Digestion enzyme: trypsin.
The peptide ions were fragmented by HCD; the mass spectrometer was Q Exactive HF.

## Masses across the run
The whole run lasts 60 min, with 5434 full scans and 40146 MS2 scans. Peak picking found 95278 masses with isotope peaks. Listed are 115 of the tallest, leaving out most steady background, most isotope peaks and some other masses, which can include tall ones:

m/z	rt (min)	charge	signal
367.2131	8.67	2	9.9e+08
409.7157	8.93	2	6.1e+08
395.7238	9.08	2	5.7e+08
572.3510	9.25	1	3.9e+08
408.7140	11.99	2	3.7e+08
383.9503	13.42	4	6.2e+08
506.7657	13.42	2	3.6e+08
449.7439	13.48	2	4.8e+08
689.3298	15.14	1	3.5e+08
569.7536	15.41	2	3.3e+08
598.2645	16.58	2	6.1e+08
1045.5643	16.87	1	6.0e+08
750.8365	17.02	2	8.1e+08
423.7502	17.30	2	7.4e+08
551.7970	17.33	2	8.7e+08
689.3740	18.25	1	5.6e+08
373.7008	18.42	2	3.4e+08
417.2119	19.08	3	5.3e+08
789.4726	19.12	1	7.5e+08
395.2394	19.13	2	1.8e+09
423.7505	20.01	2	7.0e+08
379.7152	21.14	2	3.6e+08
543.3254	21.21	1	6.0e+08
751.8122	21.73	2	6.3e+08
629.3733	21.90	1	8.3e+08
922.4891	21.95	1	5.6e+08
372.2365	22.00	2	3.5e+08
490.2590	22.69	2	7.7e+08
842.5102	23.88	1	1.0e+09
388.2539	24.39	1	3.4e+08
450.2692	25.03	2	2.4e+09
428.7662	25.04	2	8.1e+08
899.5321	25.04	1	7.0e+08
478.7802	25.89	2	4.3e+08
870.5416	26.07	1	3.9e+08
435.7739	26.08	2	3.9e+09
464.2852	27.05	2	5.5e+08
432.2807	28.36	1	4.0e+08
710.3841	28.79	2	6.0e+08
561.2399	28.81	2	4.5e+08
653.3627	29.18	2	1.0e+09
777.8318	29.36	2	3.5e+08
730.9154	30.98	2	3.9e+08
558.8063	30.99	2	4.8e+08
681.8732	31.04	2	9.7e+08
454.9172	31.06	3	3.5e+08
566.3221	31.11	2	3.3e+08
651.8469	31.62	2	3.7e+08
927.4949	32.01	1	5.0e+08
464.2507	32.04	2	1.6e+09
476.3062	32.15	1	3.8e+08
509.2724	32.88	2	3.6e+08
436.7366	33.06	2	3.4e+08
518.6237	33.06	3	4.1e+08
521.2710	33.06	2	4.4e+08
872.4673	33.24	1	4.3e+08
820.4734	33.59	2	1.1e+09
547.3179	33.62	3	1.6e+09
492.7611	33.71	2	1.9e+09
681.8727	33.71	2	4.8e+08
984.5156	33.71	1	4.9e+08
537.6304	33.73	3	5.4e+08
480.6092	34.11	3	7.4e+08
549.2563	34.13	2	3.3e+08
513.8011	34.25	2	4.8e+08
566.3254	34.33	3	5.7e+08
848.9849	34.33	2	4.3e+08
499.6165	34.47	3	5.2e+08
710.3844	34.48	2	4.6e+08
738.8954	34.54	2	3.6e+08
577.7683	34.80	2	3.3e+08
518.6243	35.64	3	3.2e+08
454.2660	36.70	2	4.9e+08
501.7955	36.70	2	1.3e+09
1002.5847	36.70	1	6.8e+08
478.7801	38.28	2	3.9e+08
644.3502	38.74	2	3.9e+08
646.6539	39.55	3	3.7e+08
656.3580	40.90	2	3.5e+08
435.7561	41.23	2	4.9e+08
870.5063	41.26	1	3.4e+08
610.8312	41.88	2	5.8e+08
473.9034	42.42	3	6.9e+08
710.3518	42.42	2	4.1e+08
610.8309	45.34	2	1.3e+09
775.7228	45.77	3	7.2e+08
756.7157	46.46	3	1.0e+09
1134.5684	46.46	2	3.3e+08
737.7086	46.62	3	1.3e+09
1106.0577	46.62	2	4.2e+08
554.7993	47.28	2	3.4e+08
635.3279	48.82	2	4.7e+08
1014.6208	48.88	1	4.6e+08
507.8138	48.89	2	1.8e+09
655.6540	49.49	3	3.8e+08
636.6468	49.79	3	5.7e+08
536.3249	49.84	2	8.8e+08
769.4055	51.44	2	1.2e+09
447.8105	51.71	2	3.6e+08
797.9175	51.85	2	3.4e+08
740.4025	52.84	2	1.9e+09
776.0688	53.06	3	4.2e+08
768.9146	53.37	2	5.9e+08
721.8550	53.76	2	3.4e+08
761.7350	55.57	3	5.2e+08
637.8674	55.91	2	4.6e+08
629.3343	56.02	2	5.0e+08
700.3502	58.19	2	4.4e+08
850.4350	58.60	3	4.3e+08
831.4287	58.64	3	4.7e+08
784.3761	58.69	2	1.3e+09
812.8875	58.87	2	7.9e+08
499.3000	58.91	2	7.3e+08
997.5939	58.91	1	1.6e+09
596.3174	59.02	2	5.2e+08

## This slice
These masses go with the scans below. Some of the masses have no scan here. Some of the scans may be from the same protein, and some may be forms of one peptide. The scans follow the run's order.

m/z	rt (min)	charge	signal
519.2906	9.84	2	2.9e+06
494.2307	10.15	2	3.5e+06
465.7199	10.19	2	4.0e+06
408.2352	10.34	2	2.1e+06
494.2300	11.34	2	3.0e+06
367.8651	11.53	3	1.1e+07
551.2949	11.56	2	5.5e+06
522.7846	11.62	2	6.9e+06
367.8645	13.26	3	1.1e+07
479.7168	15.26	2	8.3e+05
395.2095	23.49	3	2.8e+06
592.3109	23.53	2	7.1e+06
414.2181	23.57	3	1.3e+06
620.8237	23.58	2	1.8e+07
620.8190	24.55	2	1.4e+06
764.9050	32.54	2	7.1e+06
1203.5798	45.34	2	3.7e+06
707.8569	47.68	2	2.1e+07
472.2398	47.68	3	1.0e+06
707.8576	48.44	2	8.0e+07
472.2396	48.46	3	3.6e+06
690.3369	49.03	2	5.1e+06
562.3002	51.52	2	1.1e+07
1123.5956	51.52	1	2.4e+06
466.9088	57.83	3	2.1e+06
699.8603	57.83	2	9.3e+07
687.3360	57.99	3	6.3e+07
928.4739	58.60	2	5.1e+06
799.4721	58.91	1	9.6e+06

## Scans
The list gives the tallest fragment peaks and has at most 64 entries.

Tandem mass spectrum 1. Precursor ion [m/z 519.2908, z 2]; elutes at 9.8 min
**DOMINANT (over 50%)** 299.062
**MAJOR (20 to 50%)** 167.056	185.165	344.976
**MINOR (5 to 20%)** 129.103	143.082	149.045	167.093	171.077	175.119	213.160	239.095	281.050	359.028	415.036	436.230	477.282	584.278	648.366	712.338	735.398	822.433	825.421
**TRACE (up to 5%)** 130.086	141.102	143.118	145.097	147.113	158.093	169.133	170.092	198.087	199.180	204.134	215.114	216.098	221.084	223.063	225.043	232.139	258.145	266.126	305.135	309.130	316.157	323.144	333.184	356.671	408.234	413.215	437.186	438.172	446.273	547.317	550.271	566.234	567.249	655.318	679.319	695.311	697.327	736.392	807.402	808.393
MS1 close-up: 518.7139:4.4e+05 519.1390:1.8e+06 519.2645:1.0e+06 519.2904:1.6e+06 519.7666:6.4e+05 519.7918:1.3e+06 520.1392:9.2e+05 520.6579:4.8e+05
Putative peptide: VILGAH[Carbamidomethyl]NEK
Chance of being right: 0.55
Runners-up: VILGAHNE[Carbamidomethyl]K (confidence 0.20)
Positional isomers that this scan does not fully resolve.
Marked peaks, taking the likeliest candidate: 129.103: y1-H2O; 130.086: y1-NH3; 147.113: y1; 185.165: a2; 213.160: b2; 258.145: y2-H2O; 323.144: int GAH[Carbamidomethyl]; 356.671: y6++; 413.215: y7++; 436.230: int LGAH[Carbamidomethyl]; 437.186: int GAH[Carbamidomethyl]N; 438.172: int H[Carbamidomethyl]NE; 567.249: y4-NH3; 584.278: y4; 655.318: y5; 695.311: y6-NH3; 712.338: y6; 808.393: y7-NH3; 825.421: y7

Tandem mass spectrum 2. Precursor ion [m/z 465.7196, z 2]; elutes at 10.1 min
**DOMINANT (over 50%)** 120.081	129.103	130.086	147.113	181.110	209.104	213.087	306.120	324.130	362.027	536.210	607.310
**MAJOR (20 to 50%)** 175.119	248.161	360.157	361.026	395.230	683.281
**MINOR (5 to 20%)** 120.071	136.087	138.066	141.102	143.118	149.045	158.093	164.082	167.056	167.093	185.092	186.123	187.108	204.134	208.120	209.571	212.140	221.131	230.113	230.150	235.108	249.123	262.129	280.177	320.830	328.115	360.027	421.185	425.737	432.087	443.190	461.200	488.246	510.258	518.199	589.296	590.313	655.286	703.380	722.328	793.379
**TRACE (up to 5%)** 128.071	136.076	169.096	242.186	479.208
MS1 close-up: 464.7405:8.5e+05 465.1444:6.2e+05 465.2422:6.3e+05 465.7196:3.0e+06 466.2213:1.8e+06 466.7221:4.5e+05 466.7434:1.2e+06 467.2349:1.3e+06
Putative peptide: HADPDFTK
Chance of being right: 0.99
Marked peaks: 120.081: imm F; 129.103: y1-H2O; 130.086: y1-NH3; 147.113: y1; 181.110: a2; 185.092: int DP-CO; 209.104: b2; 213.087: int DP; 221.131: int FT-CO; 230.150: y2-H2O; 248.161: y2; 249.123: int FT; 306.120: b3-H2O; 324.130: b3; 328.115: int DPD; 360.157: int PDF; 395.230: y3; 421.185: b4; 510.258: y4; 518.199: b5-H2O; 536.210: b5; 589.296: y5-H2O; 607.310: y5; 655.286: a6; 683.281: b6; 722.328: y6; 793.379: y7

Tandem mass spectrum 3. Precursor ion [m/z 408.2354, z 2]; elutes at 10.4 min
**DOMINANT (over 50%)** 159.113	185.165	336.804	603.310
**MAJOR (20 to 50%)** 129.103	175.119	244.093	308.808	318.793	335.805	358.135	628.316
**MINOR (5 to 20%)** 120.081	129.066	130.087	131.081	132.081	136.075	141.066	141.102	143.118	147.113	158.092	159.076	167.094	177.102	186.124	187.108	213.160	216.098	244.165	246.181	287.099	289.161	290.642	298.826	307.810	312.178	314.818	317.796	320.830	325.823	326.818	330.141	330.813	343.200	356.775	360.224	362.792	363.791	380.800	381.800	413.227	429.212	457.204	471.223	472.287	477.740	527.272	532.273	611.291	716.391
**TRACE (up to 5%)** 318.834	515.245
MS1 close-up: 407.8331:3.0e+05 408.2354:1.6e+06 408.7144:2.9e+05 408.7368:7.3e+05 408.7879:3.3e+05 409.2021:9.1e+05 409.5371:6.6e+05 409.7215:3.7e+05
Putative peptide: VIAD[Carbamidomethyl]NVK
Chance of being right: 0.90
Marked peaks: 129.103: y1-H2O; 130.087: y1-NH3; 147.113: y1; 185.165: a2; 213.160: b2; 246.181: y2; 343.200: y3-NH3; 358.135: int AD[Carbamidomethyl]N; 360.224: y3; 457.204: int AD[Carbamidomethyl]NV; 471.223: int IAD[Carbamidomethyl]N; 515.245: y4-NH3; 532.273: y4; 603.310: y5; 716.391: y6

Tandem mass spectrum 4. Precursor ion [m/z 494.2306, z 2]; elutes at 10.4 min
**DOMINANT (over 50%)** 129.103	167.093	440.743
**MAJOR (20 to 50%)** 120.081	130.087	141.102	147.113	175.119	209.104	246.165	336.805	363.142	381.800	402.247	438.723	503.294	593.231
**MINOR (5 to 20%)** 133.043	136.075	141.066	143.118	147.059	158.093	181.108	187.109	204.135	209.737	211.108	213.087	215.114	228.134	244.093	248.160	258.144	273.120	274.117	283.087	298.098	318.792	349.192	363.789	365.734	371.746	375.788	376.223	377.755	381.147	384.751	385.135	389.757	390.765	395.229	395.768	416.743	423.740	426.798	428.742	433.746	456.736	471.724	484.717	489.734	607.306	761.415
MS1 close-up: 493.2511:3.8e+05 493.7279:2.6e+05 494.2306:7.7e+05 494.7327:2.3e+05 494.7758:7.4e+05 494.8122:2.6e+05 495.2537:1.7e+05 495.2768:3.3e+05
Against scan 2, this peptide measures about 57.02 Da heavier. The peaks in common include that scan's b2, y1, y2, y3 and y5. Moved by the same mass: scan 2's b3 to 381.147, b5 to 593.231.
Putative peptide: HAD[Carbamidomethyl]PDFTK
Chance of being right: 0.75
Runners-up: [Carbamidomethyl]-HADPDFTK (confidence 0.10)
Positional isomers that this scan does not fully resolve.
Marked peaks, taking the likeliest candidate: 120.081: imm F; 129.103: y1-H2O; 130.087: y1-NH3; 147.113: y1; 181.108: a2; 209.104: b2; 248.160: y2; 363.142: b3-H2O; 381.147: b3; 385.135: int D[Carbamidomethyl]PD; 395.229: y3; 593.231: b5; 607.306: y5

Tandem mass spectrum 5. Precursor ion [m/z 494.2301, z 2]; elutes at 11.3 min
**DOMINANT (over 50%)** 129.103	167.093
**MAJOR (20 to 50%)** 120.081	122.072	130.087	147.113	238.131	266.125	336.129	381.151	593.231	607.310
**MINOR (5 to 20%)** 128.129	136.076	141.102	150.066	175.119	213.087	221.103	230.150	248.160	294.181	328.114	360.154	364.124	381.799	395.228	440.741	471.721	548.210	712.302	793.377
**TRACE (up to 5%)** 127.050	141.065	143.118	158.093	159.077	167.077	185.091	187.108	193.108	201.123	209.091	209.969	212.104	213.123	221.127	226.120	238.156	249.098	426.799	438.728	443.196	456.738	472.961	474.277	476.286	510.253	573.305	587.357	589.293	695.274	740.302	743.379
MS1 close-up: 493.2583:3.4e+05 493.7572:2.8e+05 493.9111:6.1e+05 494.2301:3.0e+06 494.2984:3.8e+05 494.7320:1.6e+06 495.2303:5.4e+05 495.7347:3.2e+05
Relative to scan 2, the neutral mass is about 57.02 Da heavier. The peaks in common include scan 2's y1, y2, y3, y4, y5 and y7. Moved by the same mass: scan 2's b2 to 266.125, b3 to 381.151, b5 to 593.231, b6 to 740.302.
Putative peptide: [Carbamidomethyl]-HADPDFTK
Chance of being right: 0.65
Runners-up: H[Carbamidomethyl]ADPDFTK (confidence 0.25)
Positional isomers that this scan does not fully resolve.
Marked peaks, taking the likeliest candidate: 120.081: imm F; 129.103: y1-H2O; 130.087: y1-NH3; 147.113: y1; 167.093: a1; 185.091: int DP-CO; 213.087: int DP; 230.150: y2-H2O; 238.131: a2; 248.160: y2; 266.125: b2; 328.114: int DPD; 360.154: int PDF; 381.151: b3; 395.228: y3; 510.253: y4; 589.293: y5-H2O; 593.231: b5; 607.310: y5; 712.302: a6; 740.302: b6; 793.377: y7

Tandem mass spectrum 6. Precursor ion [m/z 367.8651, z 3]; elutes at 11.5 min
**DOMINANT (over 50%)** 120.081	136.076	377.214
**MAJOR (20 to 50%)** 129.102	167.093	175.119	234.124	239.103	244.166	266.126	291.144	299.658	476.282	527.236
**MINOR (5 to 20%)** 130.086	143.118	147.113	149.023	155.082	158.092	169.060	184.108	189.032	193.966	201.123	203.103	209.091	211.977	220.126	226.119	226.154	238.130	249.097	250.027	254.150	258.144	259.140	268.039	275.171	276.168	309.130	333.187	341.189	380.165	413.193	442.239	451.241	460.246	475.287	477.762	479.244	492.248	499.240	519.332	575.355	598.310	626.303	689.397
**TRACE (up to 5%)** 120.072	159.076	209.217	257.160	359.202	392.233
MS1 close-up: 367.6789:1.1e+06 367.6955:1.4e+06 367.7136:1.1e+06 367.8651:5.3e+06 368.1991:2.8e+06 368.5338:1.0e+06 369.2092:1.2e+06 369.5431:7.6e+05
Putative peptide: FAH[Carbamidomethyl]NVVTTR
Chance of being right: 0.85
Marked peaks: 120.081: imm F; 158.092: y1-NH3; 175.119: y1; 259.140: y2-NH3; 276.168: y2; 359.202: y3-H2O; 377.214: y3; 380.165: int AH[Carbamidomethyl]N; 413.193: b3; 442.239: y7++; 476.282: y4; 477.762: y8++; 499.240: a4; 527.236: b4; 575.355: y5; 598.310: a5; 626.303: b5; 689.397: y6

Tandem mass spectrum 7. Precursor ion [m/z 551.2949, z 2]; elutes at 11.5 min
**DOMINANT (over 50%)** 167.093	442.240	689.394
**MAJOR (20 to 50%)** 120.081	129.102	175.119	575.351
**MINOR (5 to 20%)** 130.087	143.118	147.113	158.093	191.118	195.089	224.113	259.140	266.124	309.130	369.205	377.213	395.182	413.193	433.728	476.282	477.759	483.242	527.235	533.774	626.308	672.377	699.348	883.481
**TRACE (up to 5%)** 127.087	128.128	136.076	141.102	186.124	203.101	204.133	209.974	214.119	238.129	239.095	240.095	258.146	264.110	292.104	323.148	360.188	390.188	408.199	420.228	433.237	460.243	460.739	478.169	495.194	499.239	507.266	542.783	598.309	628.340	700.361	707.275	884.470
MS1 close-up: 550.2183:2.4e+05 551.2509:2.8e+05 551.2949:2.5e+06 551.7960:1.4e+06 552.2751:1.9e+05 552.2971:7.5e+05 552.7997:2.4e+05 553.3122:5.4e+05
Same neutral mass as scan 6, in a different charge state and at about the same time. Shared peaks include that scan's b5, y1, y3, y4, y5, y6, y7++ and y8++.
Putative peptide: FAH[Carbamidomethyl]NVVTTR
Chance of being right: 0.90
Marked peaks: 120.081: imm F; 158.093: y1-NH3; 175.119: y1; 186.124: int NV-CO; 191.118: a2; 203.101: int TT; 214.119: int NV; 238.129: int AH[Carbamidomethyl]-CO; 259.140: y2-NH3; 266.124: int AH[Carbamidomethyl]; 309.130: int H[Carbamidomethyl]N; 360.188: y3-NH3; 377.213: y3; 395.182: b3-H2O; 408.199: int H[Carbamidomethyl]NV; 413.193: b3; 433.237: y7-H2O++; 433.728: y7-NH3++; 442.240: y7++; 476.282: y4; 477.759: y8++; 499.239: a4; 507.266: int H[Carbamidomethyl]NVV; 527.235: b4; 542.783: precursor-NH3++; 575.351: y5; 598.309: a5; 626.308: b5; 689.394: y6; 883.481: y7

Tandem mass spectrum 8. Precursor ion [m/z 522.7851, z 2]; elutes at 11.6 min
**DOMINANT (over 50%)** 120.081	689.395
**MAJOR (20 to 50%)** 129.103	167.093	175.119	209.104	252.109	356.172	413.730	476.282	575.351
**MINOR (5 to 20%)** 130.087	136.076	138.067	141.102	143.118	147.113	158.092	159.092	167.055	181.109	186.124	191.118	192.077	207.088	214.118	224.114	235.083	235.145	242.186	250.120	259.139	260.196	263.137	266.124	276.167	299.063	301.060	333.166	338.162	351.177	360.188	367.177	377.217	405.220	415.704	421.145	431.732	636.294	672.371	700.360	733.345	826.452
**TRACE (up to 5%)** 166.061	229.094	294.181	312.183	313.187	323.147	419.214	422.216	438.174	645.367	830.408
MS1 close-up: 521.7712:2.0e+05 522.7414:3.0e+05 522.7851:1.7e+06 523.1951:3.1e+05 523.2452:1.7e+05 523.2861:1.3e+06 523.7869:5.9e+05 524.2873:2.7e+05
Relative to scan 6, the neutral mass is about 57.02 Da lighter. Recurring here: that scan's y1, y2, y3, y4, y5 and y6. Shifted by that mass, divided by the ion's charge: scan 6's b3 to 356.172, y7++ to 413.730.
Putative peptide: FAHNVVTTR
Chance of being right: 0.99
Marked peaks: 120.081: imm F; 158.092: y1-NH3; 175.119: y1; 181.109: int AH-CO; 186.124: int NV-CO; 191.118: a2; 209.104: int AH; 214.118: int NV; 224.114: int HN-CO; 252.109: int HN; 259.139: y2-NH3; 276.167: y2; 313.187: int NVV; 323.147: int AHN; 338.162: b3-H2O; 351.177: int HNV; 356.172: b3; 360.188: y3-NH3; 377.217: y3; 405.220: y7-NH3++; 413.730: y7++; 422.216: int AHNV; 476.282: y4; 575.351: y5; 672.371: y6-NH3; 689.395: y6; 826.452: y7

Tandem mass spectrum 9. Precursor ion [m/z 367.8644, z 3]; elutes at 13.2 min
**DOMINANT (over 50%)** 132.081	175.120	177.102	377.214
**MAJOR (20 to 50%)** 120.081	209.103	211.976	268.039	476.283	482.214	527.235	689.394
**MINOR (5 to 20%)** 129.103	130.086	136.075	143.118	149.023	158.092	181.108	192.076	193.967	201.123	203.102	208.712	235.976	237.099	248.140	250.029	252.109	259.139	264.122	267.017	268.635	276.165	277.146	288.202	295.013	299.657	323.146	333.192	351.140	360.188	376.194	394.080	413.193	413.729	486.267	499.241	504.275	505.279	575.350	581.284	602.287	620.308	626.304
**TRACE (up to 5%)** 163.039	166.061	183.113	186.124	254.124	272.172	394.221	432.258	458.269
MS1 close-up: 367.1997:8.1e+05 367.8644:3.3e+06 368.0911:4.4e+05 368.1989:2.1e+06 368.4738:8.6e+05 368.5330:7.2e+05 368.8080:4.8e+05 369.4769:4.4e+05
Same precursor as scan 6, but 2 min later. A modification may sit on another residue here, which would move the fragments between the two sites. Recurring here: scan 6's b4, b5, y1, y2, y3, y4, y5 and y6.
Putative peptide: [Carbamidomethyl]-FAHNVVTTR
Chance of being right: 0.70
Marked peaks: 120.081: imm F; 158.092: y1-NH3; 175.120: y1; 177.102: a1; 181.108: int AH-CO; 183.113: int VT-H2O; 201.123: int VT; 203.102: int TT; 209.103: int AH; 248.140: a2; 252.109: int HN; 259.139: y2-NH3; 264.122: b4++; 276.165: y2; 323.146: int AHN; 360.188: y3-NH3; 377.214: y3; 413.193: b3; 413.729: y7++; 458.269: y4-H2O; 476.283: y4; 499.241: a4; 527.235: b4; 575.350: y5; 626.304: b5; 689.394: y6

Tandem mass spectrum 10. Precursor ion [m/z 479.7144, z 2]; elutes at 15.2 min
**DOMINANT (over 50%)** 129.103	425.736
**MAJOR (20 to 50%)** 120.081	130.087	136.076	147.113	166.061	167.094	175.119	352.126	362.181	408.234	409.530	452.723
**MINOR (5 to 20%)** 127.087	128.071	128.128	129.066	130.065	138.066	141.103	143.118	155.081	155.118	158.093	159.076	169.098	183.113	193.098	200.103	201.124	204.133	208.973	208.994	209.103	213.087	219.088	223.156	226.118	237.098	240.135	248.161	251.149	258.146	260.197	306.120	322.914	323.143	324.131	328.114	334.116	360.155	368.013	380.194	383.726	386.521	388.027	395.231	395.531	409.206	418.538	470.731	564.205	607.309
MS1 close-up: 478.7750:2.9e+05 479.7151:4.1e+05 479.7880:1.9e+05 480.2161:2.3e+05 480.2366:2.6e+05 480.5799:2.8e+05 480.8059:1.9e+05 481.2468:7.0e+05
Relative to scan 2, this peptide measures about 27.99 Da heavier. The peaks in common include scan 2's y1, y2, y3 and y5. Shifted by that mass: that scan's b2 to 237.098, b3 to 352.126, b5 to 564.205.
Putative peptide: [Formyl]-HADPDFTK
Chance of being right: 0.85
Marked peaks: 120.081: imm F; 129.103: y1-H2O; 130.087: y1-NH3; 138.066: a1; 147.113: y1; 166.061: b1; 209.103: a2; 219.088: b2-H2O; 237.098: b2; 248.161: y2; 324.131: a3; 328.114: int DPD; 334.116: b3-H2O; 352.126: b3; 360.155: int PDF; 395.231: y3; 564.205: b5; 607.309: y5

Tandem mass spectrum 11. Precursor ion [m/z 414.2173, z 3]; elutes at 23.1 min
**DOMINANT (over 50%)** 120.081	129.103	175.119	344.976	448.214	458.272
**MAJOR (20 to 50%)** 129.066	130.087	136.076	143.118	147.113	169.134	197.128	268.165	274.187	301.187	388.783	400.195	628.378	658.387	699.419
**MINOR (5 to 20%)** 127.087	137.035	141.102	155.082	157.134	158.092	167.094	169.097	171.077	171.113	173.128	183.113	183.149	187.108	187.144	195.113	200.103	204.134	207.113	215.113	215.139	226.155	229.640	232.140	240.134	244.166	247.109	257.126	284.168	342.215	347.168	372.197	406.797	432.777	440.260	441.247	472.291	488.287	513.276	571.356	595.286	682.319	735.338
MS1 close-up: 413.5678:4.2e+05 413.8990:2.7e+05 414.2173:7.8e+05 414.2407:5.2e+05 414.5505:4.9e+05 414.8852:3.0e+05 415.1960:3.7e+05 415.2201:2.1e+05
Putative peptide: KYPVASFTD[Carbamidomethyl]R
Chance of being right: 0.75
Marked peaks: 120.081: imm F; 136.076: imm Y; 158.092: y1-NH3; 175.119: y1; 195.113: b3++; 268.165: int PVA; 347.168: y2; 372.197: b3-NH3; 448.214: y3; 488.287: b4; 595.286: y4; 682.319: y5; 735.338: y6-H2O

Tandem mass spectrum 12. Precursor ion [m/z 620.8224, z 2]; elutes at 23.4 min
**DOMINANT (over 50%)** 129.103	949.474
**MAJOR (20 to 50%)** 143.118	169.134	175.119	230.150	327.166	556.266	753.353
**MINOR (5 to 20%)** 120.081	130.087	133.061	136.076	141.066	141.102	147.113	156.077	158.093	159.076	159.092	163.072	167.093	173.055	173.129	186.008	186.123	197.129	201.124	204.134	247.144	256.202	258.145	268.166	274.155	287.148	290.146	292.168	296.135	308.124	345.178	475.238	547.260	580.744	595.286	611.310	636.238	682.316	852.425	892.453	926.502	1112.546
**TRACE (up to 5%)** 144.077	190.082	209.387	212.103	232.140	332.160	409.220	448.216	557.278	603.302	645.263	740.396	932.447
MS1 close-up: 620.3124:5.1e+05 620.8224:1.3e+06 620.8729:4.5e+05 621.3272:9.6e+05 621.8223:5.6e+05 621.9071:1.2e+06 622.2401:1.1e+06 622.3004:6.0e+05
Putative peptide: KYPVASFTD[Carbamidomethyl]R
Chance of being right: 0.60
Marked peaks: 120.081: imm F; 136.076: imm Y; 158.093: y1-NH3; 175.119: y1; 258.145: int VAS; 268.166: int PVA; 274.155: b2-H2O; 292.168: b2; 448.216: y3; 475.238: y8++; 595.286: y4; 682.316: y5; 753.353: y6; 852.425: y7; 932.447: y8-NH3; 949.474: y8; 1112.546: y9

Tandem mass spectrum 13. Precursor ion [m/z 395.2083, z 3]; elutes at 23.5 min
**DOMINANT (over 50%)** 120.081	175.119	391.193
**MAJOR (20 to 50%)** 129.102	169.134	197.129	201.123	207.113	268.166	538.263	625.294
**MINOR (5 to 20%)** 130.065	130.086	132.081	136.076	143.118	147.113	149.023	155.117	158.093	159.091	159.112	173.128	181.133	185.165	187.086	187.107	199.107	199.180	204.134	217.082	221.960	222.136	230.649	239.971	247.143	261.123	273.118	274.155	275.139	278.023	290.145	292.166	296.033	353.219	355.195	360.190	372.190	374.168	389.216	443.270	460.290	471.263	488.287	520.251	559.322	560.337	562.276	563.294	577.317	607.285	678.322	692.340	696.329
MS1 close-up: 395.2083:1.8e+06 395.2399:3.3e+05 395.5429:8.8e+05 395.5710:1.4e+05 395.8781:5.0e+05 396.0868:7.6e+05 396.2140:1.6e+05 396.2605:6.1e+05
Putative peptide: KYPVASFTDR
Chance of being right: 0.99
Marked peaks: 120.081: imm F; 136.076: imm Y; 158.093: y1-NH3; 169.134: int PV-CO; 175.119: y1; 197.129: int PV; 217.082: int TD; 261.123: y4-NH3++; 268.166: int PVA; 273.118: y2-NH3; 274.155: b2-H2O; 275.139: b2-NH3; 290.145: y2; 292.166: b2; 355.195: int PVAS; 360.190: int YPV; 372.190: b3-NH3; 374.168: y3-NH3; 389.216: b3; 391.193: y3; 460.290: a4; 471.263: b4-NH3; 488.287: b4; 520.251: y4-H2O; 538.263: y4; 559.322: b5; 607.285: y5-H2O; 625.294: y5; 678.322: y6-H2O; 696.329: y6

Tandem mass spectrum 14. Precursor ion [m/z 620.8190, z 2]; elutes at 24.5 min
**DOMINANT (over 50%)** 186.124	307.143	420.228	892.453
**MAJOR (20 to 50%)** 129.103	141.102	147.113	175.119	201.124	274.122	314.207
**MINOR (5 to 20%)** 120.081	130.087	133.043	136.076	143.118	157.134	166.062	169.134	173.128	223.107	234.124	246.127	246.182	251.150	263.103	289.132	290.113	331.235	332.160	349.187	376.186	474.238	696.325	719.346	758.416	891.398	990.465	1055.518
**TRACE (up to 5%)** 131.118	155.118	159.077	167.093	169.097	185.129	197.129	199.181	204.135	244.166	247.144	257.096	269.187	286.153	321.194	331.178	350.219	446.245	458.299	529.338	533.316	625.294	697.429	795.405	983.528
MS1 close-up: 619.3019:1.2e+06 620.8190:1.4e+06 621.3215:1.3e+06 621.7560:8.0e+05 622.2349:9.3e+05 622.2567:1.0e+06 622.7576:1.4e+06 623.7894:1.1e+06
Relative to scan 13, the neutral mass is about 57.02 Da heavier. The peaks in common include that scan's y1, y5 and y6. Shifted by that mass: that scan's b2 to 349.187, b3 to 446.245.
Putative peptide: K[Carbamidomethyl]YPVASFTDR
Chance of being right: 0.55
Runners-up: [Carbamidomethyl]-KYPVASFTDR (confidence 0.35)
Positional isomers that this scan does not fully resolve.
Marked peaks, taking the likeliest candidate: 120.081: imm F; 136.076: imm Y; 175.119: y1; 321.194: a2; 331.178: b2-H2O; 332.160: b2-NH3; 349.187: b2; 446.245: b3; 625.294: y5; 696.325: y6; 795.405: y7; 892.453: y8; 1055.518: y9

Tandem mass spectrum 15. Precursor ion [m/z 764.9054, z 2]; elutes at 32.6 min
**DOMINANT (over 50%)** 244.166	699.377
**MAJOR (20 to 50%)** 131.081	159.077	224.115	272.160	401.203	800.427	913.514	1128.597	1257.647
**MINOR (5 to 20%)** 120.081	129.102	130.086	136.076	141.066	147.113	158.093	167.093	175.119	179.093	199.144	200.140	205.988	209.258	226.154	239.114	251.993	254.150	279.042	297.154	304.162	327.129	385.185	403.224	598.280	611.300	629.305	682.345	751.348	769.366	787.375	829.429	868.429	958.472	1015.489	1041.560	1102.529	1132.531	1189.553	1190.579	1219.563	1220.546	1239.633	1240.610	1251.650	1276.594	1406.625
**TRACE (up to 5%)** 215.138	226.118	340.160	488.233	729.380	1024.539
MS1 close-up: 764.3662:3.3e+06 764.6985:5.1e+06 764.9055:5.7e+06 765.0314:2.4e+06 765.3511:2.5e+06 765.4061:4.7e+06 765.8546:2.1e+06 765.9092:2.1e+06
Putative peptide: [Carbamidomethyl]-TLESQLTPQAVER
Chance of being right: 0.70
Marked peaks: 131.081: a1; 158.093: y1-NH3; 159.077: b1; 175.119: y1; 215.138: int LT; 226.118: int PQ; 244.166: a2; 254.150: b2-H2O; 272.160: b2; 297.154: int PQA; 304.162: y2; 401.203: b3; 403.224: y3; 488.233: b4; 598.280: b5-H2O; 682.345: y6-NH3; 699.377: y6; 729.380: b6; 800.427: y7; 913.514: y8; 1024.539: y9-NH3; 1041.560: y9; 1128.597: y10; 1239.633: y11-H2O; 1240.610: y11-NH3; 1257.647: y11

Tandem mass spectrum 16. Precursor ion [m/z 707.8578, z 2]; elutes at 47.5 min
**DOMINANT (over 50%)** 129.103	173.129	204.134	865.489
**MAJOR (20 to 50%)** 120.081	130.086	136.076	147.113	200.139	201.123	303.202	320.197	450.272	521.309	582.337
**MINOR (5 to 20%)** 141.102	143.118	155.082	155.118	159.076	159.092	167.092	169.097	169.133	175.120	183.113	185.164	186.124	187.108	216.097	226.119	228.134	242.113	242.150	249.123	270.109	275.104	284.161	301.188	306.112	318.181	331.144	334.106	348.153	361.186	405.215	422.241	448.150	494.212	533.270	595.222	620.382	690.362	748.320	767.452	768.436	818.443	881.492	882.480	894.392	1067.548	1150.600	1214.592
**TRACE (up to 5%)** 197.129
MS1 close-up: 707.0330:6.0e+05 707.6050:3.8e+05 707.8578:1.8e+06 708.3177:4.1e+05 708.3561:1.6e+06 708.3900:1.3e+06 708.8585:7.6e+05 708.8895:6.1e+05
Putative peptide: TVM[Oxidation]E[Carbamidomethyl]NFVAFVGK
Chance of being right: 0.90
Marked peaks: 120.081: imm F; 129.103: y1-H2O; 130.086: y1-NH3; 147.113: y1; 173.129: a2; 183.113: b2-H2O; 186.124: y2-H2O; 187.108: y2-NH3; 201.123: b2; 204.134: y2; 284.161: b3-CH4SO; 303.202: y3; 306.112: int M[Oxidation]E[Carbamidomethyl]-CO; 318.181: int FVA; 334.106: int M[Oxidation]E[Carbamidomethyl]; 348.153: b3; 361.186: int NFV; 448.150: int M[Oxidation]E[Carbamidomethyl]N; 450.272: y4; 521.309: y5; 595.222: int M[Oxidation]E[Carbamidomethyl]NF; 620.382: y6; 767.452: y7; 881.492: y8; 894.392: b7; 1067.548: y9; 1214.592: y10

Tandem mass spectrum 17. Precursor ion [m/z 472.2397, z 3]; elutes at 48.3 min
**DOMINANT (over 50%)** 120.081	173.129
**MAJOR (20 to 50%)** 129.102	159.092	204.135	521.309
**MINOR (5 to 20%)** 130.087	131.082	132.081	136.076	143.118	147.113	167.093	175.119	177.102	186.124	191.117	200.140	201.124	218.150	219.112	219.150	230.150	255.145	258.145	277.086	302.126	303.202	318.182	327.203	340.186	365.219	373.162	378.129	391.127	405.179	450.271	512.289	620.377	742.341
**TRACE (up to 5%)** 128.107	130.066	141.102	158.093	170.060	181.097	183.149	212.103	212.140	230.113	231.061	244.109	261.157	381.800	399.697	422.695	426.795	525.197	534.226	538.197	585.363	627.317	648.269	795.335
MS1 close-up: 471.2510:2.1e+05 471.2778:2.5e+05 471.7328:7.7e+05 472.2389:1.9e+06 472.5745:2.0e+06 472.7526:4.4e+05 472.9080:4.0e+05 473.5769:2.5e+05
The same neutral mass as scan 16, in a different charge state. A modification may sit on another residue here, which would move the fragments between the two sites. Recurring here: scan 16's y1, y2, y3, y4, y5 and y6.
Putative peptide: [Carbamidomethyl]-TVM[Oxidation]ENFVAFVGK
Chance of being right: 0.70
Marked peaks: 120.081: imm F; 129.102: y1-H2O; 130.087: y1-NH3; 131.082: a1; 147.113: y1; 186.124: y2-H2O; 204.135: y2; 230.150: a2; 258.145: b2; 261.157: y5++; 303.202: y3; 318.182: int FVA; 391.127: int M[Oxidation]EN; 405.179: b3; 450.271: y4; 521.309: y5; 534.226: b4; 538.197: int M[Oxidation]ENF; 620.377: y6; 648.269: b5; 795.335: b6

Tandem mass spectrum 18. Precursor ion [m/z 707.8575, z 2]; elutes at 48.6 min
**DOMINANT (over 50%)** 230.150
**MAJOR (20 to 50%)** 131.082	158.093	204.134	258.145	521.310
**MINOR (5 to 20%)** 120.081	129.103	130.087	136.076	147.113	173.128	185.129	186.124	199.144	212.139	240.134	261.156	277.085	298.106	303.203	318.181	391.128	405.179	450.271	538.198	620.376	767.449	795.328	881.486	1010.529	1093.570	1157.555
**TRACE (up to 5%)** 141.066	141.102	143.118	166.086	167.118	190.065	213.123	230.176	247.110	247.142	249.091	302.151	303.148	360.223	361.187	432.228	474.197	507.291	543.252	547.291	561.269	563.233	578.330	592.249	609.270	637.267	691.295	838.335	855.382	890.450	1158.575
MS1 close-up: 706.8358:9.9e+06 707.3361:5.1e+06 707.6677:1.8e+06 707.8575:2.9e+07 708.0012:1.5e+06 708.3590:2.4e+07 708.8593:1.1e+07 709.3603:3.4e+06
The same precursor as scan 16. A modification may sit on another residue here, which would move the fragments between the two sites. The peaks in common include that scan's y1, y2, y3, y4, y5, y6, y7 and y8.
Putative peptide: [Carbamidomethyl]-TVM[Oxidation]ENFVAFVGK
Chance of being right: 0.75
Marked peaks: 120.081: imm F; 129.103: y1-H2O; 130.087: y1-NH3; 131.082: a1; 147.113: y1; 186.124: y2-H2O; 204.134: y2; 230.150: a2; 240.134: b2-H2O; 247.110: int VM[Oxidation]; 247.142: int FV; 249.091: int M[Oxidation]E-CO; 258.145: b2; 277.085: int M[Oxidation]E; 303.203: y3; 318.181: int FVA; 361.187: int NFV; 391.128: int M[Oxidation]EN; 405.179: b3; 450.271: y4; 521.310: y5; 538.198: int M[Oxidation]ENF; 620.376: y6; 767.449: y7; 795.328: b6; 881.486: y8; 1010.529: y9; 1093.570: y10-CH4SO; 1157.555: y10

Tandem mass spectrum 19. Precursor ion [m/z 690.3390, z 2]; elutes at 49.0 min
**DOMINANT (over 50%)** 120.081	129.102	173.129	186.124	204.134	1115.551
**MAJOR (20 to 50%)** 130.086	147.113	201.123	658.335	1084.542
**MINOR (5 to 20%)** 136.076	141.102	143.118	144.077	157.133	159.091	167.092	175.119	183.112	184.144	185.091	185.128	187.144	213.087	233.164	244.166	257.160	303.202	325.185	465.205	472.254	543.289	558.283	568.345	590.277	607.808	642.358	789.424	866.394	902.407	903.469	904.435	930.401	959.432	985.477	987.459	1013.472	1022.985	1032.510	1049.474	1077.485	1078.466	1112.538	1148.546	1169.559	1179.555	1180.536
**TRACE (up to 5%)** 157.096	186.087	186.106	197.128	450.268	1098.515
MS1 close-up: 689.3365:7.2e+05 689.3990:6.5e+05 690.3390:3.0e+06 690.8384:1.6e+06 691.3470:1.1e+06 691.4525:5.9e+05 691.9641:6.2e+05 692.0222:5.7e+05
Putative peptide: none found

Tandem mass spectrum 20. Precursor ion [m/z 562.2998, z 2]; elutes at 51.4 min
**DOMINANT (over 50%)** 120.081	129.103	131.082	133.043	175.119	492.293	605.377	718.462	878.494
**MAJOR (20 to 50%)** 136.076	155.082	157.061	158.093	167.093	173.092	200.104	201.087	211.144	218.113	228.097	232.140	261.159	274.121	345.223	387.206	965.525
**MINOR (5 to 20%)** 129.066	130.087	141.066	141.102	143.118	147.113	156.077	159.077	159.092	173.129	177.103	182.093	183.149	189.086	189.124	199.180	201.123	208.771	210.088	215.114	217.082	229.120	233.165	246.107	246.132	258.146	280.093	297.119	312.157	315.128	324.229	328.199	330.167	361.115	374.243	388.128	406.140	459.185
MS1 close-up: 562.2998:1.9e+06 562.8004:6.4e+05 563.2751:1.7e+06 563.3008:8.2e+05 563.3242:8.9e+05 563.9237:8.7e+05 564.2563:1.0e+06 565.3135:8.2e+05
Putative peptide: [Carbamidomethyl]-TSC[Carbamidomethyl]LLFLGR
Chance of being right: 0.85
Marked peaks: 120.081: imm F; 131.082: a1; 133.043: imm C(cam); 158.093: y1-NH3; 159.077: b1; 175.119: y1; 215.114: y2-NH3; 218.113: a2; 228.097: b2-H2O; 232.140: y2; 233.165: int LF-CO; 246.107: b2; 261.159: int LF; 274.121: int C[Carbamidomethyl]L; 328.199: y3-NH3; 345.223: y3; 374.243: int LLF; 387.206: int C[Carbamidomethyl]LL; 388.128: b3-H2O; 406.140: b3; 492.293: y4; 605.377: y5; 718.462: y6; 878.494: y7; 965.525: y8

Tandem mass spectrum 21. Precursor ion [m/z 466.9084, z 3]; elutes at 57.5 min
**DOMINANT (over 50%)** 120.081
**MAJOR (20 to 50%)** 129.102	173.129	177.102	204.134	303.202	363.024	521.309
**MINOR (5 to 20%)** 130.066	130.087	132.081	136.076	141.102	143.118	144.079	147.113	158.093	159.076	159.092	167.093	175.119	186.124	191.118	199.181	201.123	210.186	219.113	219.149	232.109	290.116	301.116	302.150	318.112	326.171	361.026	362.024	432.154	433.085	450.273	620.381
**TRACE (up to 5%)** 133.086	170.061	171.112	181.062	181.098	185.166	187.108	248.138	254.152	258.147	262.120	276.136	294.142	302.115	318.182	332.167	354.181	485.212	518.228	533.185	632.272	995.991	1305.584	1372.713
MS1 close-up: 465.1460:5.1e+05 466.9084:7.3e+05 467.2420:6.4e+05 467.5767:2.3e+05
Relative to scan 16, this peptide measures about 16.00 Da lighter. Recurring here: scan 16's b2, y1, y2, y3, y4, y5 and y6.
Putative peptide: TVME[Carbamidomethyl]NFVAFVGK
Chance of being right: 0.55
Runners-up: [Carbamidomethyl]-TVMENFVAFVGK (confidence 0.20)
Positional isomers that this scan does not fully resolve.
Marked peaks, taking the likeliest candidate: 120.081: imm F; 129.102: y1-H2O; 130.087: y1-NH3; 143.118: int VA-CO; 147.113: y1; 171.112: int VA; 173.129: a2; 186.124: y2-H2O; 187.108: y2-NH3; 191.118: int AF-CO; 201.123: b2; 204.134: y2; 219.113: int AF; 262.120: int NF; 290.116: int ME[Carbamidomethyl]-CO; 301.116: int E[Carbamidomethyl]N; 303.202: y3; 318.112: int ME[Carbamidomethyl]; 318.182: int FVA; 332.167: b3; 432.154: int ME[Carbamidomethyl]N; 450.273: y4; 518.228: b4; 521.309: y5; 620.381: y6; 632.272: b5

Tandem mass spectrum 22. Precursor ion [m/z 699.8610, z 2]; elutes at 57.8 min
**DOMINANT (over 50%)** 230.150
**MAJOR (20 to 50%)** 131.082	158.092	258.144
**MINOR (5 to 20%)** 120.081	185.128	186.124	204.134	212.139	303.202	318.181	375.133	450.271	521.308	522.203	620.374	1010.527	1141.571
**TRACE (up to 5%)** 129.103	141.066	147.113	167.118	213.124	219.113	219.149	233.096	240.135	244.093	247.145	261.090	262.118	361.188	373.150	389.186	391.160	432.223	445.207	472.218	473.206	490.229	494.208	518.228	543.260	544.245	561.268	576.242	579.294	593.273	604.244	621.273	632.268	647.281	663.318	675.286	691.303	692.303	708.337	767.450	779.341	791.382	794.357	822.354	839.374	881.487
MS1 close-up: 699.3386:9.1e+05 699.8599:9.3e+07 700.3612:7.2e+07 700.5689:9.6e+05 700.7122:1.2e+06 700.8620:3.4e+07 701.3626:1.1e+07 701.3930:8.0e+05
Against scan 16, this peptide measures about 15.99 Da lighter. The peaks in common include that scan's y1, y2, y3, y4, y5, y6, y7 and y8.
Putative peptide: [Carbamidomethyl]-TVMENFVAFVGK
Chance of being right: 0.70
Marked peaks: 120.081: imm F; 129.103: y1-H2O; 131.082: a1; 147.113: y1; 186.124: y2-H2O; 204.134: y2; 219.113: int AF; 219.149: int FV-CO; 230.150: a2; 233.096: int ME-CO; 240.135: b2-H2O; 244.093: int EN; 247.145: int FV; 258.144: b2; 261.090: int ME; 262.118: int NF; 303.202: y3; 318.181: int FVA; 361.188: a3; 373.150: int ENF-H2O; 375.133: int MEN; 389.186: b3; 391.160: int ENF; 432.223: int NFVA; 450.271: y4; 490.229: a4; 518.228: b4; 521.308: y5; 522.203: int MENF; 620.374: y6; 632.268: b5; 767.450: y7; 779.341: b6; 881.487: y8; 1010.527: y9; 1141.571: y10

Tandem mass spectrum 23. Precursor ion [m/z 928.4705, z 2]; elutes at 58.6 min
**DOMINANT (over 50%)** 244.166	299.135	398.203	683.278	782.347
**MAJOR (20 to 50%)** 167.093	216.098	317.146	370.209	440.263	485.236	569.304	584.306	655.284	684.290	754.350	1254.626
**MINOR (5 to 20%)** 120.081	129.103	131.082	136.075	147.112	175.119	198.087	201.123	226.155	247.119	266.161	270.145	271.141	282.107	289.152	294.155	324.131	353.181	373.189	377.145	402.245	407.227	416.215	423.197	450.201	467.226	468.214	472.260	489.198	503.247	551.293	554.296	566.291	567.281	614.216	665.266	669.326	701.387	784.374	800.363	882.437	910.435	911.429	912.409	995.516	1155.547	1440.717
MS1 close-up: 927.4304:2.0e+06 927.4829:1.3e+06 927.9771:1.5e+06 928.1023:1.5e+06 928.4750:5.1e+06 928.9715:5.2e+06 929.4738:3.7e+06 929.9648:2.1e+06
Putative peptide: [Carbamidomethyl]-TGTVSVVC[Carbamidomethyl]LVNDFYPK
Chance of being right: 0.75
Marked peaks: 120.081: imm F; 129.103: y1-H2O; 131.082: a1; 136.075: imm Y; 147.112: y1; 198.087: b2-H2O; 201.123: int TV; 216.098: b2; 226.155: y2-H2O; 244.166: y2; 289.152: a3; 299.135: b3-H2O; 317.146: b3; 373.189: int VC[Carbamidomethyl]L; 377.145: int NDF; 398.203: b4-H2O; 407.227: y3; 416.215: b4; 472.260: int VVC[Carbamidomethyl]L; 485.236: b5-H2O; 503.247: b5; 554.296: y4; 584.306: b6-H2O; 669.326: y5; 701.387: b7; 882.437: y7; 995.516: y8; 1155.547: y9; 1254.626: y10; 1440.717: y12

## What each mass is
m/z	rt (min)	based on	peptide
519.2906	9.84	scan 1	VILGAH[Carbamidomethyl]NEK (uncertain)
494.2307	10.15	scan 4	HAD[Carbamidomethyl]PDFTK (site uncertain)
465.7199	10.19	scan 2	HADPDFTK
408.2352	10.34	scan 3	VIAD[Carbamidomethyl]NVK
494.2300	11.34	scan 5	[Carbamidomethyl]-HADPDFTK (site uncertain)
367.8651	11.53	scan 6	FAH[Carbamidomethyl]NVVTTR
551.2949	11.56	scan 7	FAH[Carbamidomethyl]NVVTTR
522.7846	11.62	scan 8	FAHNVVTTR
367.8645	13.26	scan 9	[Carbamidomethyl]-FAHNVVTTR (uncertain)
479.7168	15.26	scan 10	[Formyl]-HADPDFTK
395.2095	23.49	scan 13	KYPVASFTDR
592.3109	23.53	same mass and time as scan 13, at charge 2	KYPVASFTDR
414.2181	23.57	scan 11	KYPVASFTD[Carbamidomethyl]R (uncertain)
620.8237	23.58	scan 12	KYPVASFTD[Carbamidomethyl]R (uncertain)
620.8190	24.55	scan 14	K[Carbamidomethyl]YPVASFTDR (site uncertain)
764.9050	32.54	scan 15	[Carbamidomethyl]-TLESQLTPQAVER (uncertain)
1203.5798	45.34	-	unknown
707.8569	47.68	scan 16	TVM[Oxidation]E[Carbamidomethyl]NFVAFVGK
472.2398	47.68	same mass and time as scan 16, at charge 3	TVM[Oxidation]E[Carbamidomethyl]NFVAFVGK
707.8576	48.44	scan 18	[Carbamidomethyl]-TVM[Oxidation]ENFVAFVGK (uncertain)
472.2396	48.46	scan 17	[Carbamidomethyl]-TVM[Oxidation]ENFVAFVGK (uncertain)
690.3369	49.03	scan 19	unknown
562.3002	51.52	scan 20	[Carbamidomethyl]-TSC[Carbamidomethyl]LLFLGR
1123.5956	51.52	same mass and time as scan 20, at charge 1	[Carbamidomethyl]-TSC[Carbamidomethyl]LLFLGR
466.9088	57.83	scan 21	TVME[Carbamidomethyl]NFVAFVGK (uncertain)
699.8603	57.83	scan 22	[Carbamidomethyl]-TVMENFVAFVGK (uncertain)
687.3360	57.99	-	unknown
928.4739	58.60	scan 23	[Carbamidomethyl]-TGTVSVVC[Carbamidomethyl]LVNDFYPK (uncertain)
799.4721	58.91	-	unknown